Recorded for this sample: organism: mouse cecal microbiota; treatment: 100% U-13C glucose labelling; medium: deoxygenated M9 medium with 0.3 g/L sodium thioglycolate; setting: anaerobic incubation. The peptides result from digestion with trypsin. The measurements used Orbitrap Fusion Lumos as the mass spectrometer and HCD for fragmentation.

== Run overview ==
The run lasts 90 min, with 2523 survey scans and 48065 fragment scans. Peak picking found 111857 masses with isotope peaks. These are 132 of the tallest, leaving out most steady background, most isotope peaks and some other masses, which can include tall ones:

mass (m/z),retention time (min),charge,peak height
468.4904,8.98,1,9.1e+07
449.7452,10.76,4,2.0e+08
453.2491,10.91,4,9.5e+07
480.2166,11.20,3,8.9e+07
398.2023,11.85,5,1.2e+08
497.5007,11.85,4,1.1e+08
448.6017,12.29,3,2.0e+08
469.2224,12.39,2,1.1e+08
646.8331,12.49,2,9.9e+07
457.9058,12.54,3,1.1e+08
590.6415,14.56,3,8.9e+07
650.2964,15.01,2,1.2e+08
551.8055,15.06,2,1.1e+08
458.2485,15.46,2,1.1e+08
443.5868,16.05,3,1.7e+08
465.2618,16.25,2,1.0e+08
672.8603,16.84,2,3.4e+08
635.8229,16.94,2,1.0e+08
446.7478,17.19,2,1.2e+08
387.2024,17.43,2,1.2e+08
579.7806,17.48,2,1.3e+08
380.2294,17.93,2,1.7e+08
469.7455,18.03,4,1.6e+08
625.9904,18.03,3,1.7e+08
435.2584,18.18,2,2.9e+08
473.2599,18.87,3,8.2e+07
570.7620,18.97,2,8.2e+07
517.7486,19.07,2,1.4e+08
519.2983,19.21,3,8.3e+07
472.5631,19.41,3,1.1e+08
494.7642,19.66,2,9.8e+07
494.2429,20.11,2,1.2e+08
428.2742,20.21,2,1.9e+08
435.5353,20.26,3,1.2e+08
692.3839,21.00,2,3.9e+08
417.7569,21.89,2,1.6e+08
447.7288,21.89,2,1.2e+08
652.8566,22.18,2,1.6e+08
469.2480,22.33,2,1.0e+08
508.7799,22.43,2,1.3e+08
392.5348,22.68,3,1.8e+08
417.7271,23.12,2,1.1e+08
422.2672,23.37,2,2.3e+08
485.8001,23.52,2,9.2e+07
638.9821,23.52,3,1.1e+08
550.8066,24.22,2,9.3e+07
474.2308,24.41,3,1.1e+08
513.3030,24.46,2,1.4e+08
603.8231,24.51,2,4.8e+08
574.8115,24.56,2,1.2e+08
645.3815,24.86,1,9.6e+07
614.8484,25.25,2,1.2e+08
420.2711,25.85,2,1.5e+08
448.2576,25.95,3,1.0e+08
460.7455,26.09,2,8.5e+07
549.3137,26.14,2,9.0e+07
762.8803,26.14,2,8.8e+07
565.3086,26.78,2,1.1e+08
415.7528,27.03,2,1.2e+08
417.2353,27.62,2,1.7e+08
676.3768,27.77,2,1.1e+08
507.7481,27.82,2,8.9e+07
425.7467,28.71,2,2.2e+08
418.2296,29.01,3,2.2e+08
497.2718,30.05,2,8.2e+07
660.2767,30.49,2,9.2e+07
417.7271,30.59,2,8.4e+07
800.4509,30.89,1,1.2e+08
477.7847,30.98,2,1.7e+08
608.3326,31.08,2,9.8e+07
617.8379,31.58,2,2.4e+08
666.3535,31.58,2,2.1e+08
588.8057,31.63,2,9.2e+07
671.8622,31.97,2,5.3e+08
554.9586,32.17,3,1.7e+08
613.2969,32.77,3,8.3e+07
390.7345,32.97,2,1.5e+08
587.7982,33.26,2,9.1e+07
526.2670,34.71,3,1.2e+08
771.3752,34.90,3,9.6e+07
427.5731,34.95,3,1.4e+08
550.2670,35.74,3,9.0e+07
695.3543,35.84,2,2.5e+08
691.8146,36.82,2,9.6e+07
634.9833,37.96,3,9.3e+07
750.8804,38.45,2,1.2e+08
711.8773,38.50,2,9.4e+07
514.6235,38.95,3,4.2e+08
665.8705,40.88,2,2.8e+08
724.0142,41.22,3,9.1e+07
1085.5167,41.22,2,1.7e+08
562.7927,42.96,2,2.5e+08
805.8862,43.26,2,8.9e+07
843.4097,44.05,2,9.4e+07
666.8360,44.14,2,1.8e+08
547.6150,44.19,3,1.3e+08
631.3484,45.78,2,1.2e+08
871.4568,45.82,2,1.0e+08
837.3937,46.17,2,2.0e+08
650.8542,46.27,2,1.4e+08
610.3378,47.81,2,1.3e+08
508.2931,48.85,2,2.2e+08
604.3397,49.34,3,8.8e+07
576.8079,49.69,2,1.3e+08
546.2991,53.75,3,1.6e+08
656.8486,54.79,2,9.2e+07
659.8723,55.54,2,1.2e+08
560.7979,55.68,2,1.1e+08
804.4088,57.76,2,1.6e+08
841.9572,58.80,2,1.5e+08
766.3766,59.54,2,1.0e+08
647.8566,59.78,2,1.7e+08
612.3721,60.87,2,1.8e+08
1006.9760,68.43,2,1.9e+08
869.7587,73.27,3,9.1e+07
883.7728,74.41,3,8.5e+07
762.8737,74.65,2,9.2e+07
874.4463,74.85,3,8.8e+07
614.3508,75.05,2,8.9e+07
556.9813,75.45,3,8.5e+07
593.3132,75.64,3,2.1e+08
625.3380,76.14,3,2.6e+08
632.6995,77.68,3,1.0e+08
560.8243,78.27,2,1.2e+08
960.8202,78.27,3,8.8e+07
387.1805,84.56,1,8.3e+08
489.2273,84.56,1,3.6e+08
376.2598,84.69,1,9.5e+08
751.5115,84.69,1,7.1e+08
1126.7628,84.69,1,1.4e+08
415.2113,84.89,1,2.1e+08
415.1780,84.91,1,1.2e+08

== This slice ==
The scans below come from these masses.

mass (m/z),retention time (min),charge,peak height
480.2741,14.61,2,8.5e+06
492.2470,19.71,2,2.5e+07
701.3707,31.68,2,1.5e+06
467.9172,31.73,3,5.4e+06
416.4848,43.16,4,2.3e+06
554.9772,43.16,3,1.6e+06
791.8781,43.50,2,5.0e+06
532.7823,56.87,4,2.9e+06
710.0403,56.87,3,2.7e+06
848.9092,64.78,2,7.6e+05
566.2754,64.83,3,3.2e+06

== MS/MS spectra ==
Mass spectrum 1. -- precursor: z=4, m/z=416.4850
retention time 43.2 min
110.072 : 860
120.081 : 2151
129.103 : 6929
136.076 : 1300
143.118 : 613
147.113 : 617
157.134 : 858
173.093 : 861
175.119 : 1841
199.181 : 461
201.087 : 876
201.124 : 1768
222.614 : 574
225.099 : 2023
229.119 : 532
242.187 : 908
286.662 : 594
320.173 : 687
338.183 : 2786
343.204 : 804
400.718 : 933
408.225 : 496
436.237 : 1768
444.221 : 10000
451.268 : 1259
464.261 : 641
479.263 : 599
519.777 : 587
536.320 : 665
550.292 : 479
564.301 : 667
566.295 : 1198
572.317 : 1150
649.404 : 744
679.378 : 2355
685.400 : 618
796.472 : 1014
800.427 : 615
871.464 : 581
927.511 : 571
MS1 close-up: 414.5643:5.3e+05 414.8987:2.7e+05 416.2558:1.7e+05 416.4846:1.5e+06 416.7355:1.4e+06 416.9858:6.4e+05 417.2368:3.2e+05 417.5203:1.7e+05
Sequence: ISHILDIADLKPGDR
Reliability: 0.99
Peak annotations:
175.119 y1
444.221 y4
222.614 y4^2
572.317 y5
286.662 y5^2
685.400 y6
343.204 y6^2
800.427 y7
400.718 y7^2
871.464 y8
436.237 y8^2
550.292 y10^2
201.124 b2
338.183 b3
451.268 b4
679.378 b6
320.173 b3-H2O
225.099 int SH
229.119 int LD
242.187 int LK
479.263 int HILD
110.072 imm. H

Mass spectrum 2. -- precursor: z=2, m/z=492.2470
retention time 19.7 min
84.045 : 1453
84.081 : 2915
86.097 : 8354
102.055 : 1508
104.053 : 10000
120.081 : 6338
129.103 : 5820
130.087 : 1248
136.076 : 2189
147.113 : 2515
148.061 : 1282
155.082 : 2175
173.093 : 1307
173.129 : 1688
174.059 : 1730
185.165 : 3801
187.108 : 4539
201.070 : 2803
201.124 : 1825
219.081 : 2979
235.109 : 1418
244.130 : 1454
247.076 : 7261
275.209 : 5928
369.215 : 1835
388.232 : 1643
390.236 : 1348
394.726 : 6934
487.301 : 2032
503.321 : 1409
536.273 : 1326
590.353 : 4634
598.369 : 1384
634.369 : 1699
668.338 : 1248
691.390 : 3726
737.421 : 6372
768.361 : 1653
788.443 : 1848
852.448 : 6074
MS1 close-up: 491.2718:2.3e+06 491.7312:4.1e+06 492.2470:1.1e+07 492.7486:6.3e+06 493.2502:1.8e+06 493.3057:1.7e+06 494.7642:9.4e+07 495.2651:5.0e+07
Sequence: MDFSLDKK
Reliability: 0.99
Peak annotations:
147.113 y1
275.209 y2
390.236 y3
503.321 y4
590.353 y5
737.421 y6
369.215 y6^2
852.448 y7
247.076 b2
129.103 y1-H2O
130.087 y1-NH3
219.081 a2
173.129 int SL-CO
201.124 int SL
235.109 int FS
244.130 int DK
84.081 imm. K-NH3
86.097 imm. L/I
104.053 imm. M
120.081 imm. F

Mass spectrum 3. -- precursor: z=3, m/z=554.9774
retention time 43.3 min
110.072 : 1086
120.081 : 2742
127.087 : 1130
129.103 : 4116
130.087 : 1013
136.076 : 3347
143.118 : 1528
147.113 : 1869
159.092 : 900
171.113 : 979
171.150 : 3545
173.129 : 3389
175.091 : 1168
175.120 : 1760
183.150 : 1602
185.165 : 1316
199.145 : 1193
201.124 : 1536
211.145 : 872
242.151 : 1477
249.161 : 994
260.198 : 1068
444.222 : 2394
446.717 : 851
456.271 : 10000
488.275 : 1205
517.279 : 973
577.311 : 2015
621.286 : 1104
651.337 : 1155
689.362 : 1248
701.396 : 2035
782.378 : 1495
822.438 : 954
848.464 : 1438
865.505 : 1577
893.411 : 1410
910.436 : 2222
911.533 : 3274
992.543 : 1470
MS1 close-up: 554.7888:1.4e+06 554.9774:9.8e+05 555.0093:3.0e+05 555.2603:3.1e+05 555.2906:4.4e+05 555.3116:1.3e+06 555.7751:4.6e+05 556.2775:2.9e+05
Same neutral mass as scan 1, in a different charge state and at about the same time. Shared peaks include that scan's b2, y1 and y4.
Sequence: ISHILDIADLKPGDR
Reliability: 0.60
Peak annotations:
175.120 y1
444.222 y4
488.275 y13^3
517.279 y14^3
201.124 b2
173.129 a2
110.072 imm. H

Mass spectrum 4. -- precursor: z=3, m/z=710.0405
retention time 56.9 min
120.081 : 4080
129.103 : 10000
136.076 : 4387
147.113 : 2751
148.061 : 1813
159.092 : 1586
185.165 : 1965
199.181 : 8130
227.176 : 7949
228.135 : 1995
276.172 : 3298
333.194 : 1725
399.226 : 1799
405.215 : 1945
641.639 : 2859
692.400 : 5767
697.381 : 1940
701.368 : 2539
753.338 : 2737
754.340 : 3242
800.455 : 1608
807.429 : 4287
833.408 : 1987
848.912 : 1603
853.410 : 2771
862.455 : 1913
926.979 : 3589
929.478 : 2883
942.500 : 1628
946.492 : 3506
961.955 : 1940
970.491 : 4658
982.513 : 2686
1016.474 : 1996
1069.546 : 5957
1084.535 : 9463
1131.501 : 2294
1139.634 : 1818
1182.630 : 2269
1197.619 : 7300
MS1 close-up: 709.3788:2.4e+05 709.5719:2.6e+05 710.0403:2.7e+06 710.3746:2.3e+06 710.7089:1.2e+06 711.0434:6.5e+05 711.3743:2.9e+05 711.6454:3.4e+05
Sequence: FKELEGEIISGEVHQVWK
Reliability: 0.99
Peak annotations:
147.113 y1
333.194 y2
697.381 y5
982.513 y8
1069.546 y9
1182.630 y10
862.455 y15^2
926.979 y16^2
276.172 b2
405.215 b3
833.408 b7
946.492 b8
129.103 y1-H2O
120.081 imm. F
159.092 imm. W

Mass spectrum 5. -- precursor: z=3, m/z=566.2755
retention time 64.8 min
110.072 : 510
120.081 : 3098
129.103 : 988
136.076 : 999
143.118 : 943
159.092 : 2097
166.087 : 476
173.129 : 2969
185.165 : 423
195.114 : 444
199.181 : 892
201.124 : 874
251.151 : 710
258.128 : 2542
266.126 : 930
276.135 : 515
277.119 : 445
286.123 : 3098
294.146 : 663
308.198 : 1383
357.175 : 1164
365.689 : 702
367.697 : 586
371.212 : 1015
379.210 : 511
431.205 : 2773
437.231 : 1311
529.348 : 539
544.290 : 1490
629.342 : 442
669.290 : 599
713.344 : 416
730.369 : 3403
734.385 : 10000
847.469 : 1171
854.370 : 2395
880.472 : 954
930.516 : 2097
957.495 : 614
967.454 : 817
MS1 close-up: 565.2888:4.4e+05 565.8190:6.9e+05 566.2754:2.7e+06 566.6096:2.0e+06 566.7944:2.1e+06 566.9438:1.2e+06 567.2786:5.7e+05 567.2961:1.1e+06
Sequence: YKDDFAGGIWIHQF
Reliability: 0.99
Peak annotations:
166.087 y1
294.146 y2
431.205 y3
544.290 y4
730.369 y5
365.689 y5^2
957.495 y8
669.290 b5
854.370 b8
967.454 b9
276.135 y2-H2O
277.119 y2-NH3
713.344 y5-NH3
357.175 y5-NH3^2
379.210 int IHQ
437.231 int WIH
110.072 imm. H
120.081 imm. F
136.076 imm. Y
159.092 imm. W

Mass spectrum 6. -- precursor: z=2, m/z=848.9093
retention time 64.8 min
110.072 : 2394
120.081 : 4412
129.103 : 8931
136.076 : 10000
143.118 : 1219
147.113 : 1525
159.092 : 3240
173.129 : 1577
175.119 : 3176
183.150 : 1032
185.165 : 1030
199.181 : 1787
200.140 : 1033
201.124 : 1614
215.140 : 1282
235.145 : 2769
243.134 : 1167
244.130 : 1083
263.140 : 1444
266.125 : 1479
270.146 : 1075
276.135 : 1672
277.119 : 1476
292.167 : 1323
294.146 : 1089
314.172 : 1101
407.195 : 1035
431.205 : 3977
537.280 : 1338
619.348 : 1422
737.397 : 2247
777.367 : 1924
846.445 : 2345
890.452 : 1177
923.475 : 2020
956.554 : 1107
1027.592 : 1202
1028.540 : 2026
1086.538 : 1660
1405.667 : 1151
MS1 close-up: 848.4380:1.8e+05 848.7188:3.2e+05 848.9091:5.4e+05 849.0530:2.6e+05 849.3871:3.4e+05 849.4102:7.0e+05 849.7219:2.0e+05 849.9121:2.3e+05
Sequence: YKDDFAGGIWIHQF
Reliability: 0.85
Peak annotations:
294.146 y2
431.205 y3
1028.540 y9
1405.667 y12
292.167 b2
407.195 b3
276.135 y2-H2O
277.119 y2-NH3
110.072 imm. H
120.081 imm. F
136.076 imm. Y
159.092 imm. W

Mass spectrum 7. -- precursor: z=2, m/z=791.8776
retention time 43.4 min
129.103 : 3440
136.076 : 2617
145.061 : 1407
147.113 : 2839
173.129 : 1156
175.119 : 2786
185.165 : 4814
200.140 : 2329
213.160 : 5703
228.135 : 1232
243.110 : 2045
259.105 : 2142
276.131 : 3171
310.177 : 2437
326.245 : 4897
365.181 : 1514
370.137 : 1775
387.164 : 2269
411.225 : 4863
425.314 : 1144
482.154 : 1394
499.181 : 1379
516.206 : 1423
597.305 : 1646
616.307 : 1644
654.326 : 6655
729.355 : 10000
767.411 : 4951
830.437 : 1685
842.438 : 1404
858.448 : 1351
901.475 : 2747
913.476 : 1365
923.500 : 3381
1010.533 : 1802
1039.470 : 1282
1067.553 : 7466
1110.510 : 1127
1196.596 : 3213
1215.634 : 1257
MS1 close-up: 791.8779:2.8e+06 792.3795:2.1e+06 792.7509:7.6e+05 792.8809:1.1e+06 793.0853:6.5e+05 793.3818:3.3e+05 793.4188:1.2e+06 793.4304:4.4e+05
Sequence: SGNQEGSGVLGWTYK
Reliability: 0.99
Peak annotations:
147.113 y1
310.177 y2
411.225 y3
597.305 y4
654.326 y5
767.411 y6
923.500 y8
1010.533 y9
1067.553 y10
1196.596 y11
145.061 b2
259.105 b3
387.164 b4
516.206 b5
129.103 y1-H2O
370.137 b4-NH3
499.181 b5-NH3
185.165 int VL-CO
213.160 int VL
243.110 int NQ
136.076 imm. Y

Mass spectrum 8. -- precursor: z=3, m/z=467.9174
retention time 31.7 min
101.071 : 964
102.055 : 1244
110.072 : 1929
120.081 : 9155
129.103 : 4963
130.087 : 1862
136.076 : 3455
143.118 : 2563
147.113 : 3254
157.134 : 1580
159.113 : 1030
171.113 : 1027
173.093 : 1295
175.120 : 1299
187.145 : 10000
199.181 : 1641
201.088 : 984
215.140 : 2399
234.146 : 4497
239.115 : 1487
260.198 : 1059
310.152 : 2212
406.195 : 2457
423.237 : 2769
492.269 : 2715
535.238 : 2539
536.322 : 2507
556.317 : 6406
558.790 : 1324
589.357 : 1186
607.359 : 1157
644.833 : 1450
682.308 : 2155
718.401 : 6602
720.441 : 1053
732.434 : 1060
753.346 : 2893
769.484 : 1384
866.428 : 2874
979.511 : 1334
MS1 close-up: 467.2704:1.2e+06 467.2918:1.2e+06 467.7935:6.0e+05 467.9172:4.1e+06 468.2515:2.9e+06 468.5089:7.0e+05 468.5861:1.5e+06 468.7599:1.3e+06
Sequence: IATHILAFEGDSK
Reliability: 0.99
Peak annotations:
147.113 y1
234.146 y2
406.195 y4
535.238 y5
682.308 y6
753.346 y7
866.428 y8
979.511 y9
558.790 y10^2
644.833 y12^2
423.237 b4
536.322 b5
720.441 b7
129.103 y1-H2O
130.087 y1-NH3
157.134 a2
173.093 int AT
239.115 int TH
310.152 int ATH
102.055 imm. E
110.072 imm. H
120.081 imm. F

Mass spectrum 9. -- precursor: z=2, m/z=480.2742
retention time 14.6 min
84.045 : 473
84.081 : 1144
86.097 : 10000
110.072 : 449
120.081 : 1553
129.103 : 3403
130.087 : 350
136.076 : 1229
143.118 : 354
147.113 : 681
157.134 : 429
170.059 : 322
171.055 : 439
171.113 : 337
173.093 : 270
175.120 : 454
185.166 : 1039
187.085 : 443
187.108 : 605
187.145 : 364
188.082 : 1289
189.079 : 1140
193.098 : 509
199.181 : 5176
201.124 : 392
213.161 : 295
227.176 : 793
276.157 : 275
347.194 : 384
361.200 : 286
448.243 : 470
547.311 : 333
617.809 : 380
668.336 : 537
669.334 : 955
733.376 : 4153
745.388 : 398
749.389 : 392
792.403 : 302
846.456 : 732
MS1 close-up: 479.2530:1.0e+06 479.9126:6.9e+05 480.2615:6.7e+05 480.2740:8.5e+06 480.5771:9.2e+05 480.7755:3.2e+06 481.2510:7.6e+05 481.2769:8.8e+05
Sequence: IIGEVTAEK
Reliability: 0.99
Peak annotations:
147.113 y1
276.157 y2
347.194 y3
448.243 y4
547.311 y5
733.376 y7
846.456 y8
227.176 b2
129.103 y1-H2O
130.087 y1-NH3
199.181 a2
143.118 int IG-CO
171.113 int IG
173.093 int TA
201.124 int VT
84.045 imm. E-H2O
84.081 imm. K-NH3
86.097 imm. L/I

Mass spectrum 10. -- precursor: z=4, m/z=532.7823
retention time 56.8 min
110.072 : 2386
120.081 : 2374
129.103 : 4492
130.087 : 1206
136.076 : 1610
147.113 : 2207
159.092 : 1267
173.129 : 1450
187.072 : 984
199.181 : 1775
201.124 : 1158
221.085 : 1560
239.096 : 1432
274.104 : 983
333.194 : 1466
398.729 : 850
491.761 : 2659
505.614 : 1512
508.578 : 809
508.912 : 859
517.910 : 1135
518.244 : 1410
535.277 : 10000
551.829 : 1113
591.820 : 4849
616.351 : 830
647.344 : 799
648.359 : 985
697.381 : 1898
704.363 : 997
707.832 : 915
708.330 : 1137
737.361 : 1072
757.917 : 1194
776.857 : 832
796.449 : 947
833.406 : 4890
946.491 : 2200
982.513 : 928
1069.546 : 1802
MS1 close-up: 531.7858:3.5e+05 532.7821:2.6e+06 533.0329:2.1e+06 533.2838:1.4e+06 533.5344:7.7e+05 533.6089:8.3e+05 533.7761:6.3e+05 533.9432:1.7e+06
Same neutral mass as scan 4, in a different charge state and at about the same time. The peaks in common include that scan's b7, b8, y1, y2, y5, y8 and y9.
Sequence: FKELEGEIISGEVHQVWK
Reliability: 0.99
Peak annotations:
147.113 y1
333.194 y2
697.381 y5
796.449 y6
398.729 y6^2
982.513 y8
491.761 y8^2
1069.546 y9
535.277 y9^2
591.820 y10^2
648.359 y11^2
647.344 b5
704.363 b6
833.406 b7
946.491 b8
129.103 y1-H2O
130.087 y1-NH3
173.129 int IS-CO
187.072 int EG
201.124 int IS
274.104 int SGE
110.072 imm. H
120.081 imm. F
159.092 imm. W

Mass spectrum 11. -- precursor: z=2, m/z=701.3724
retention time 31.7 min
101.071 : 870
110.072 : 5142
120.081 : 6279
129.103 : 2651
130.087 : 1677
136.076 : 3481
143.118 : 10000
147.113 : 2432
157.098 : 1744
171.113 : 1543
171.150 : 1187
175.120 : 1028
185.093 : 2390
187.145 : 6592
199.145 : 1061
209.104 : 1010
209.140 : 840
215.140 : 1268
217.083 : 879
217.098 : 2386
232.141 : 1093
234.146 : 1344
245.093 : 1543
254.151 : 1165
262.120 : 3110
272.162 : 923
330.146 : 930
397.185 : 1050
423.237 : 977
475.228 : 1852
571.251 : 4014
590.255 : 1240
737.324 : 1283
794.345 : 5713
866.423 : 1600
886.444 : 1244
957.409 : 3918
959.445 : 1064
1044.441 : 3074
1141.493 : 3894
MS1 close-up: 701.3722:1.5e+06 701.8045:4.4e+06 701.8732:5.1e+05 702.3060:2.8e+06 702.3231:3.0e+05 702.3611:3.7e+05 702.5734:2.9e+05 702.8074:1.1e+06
Same neutral mass as scan 8, in a different charge state and at about the same time. The peaks in common include scan 8's b4, y1, y2 and y8.
Sequence: IATHILAFEGDSK
Reliability: 0.90
Peak annotations:
147.113 y1
234.146 y2
866.423 y8
423.237 b4
129.103 y1-H2O
130.087 y1-NH3
110.072 imm. H
120.081 imm. F
Further peaks fit a co-eluting peptide: FNPSYGFDNEGR, 2+, precursor 701.80. Ions: y1 175.120, y2 232.141, b2 262.120, y4 475.228, y5 590.255, y6 737.324, y7 794.345, y8 957.409, y9 1044.441, y10 1141.493

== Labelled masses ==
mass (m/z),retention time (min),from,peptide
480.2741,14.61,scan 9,IIGEVTAEK
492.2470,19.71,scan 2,MDFSLDKK
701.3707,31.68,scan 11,IATHILAFEGDSK
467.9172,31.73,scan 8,IATHILAFEGDSK
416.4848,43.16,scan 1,ISHILDIADLKPGDR
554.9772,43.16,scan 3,ISHILDIADLKPGDR (uncertain)
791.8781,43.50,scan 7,SGNQEGSGVLGWTYK
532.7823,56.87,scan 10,FKELEGEIISGEVHQVWK
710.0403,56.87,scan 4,FKELEGEIISGEVHQVWK
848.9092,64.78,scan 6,YKDDFAGGIWIHQF
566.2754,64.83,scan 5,YKDDFAGGIWIHQF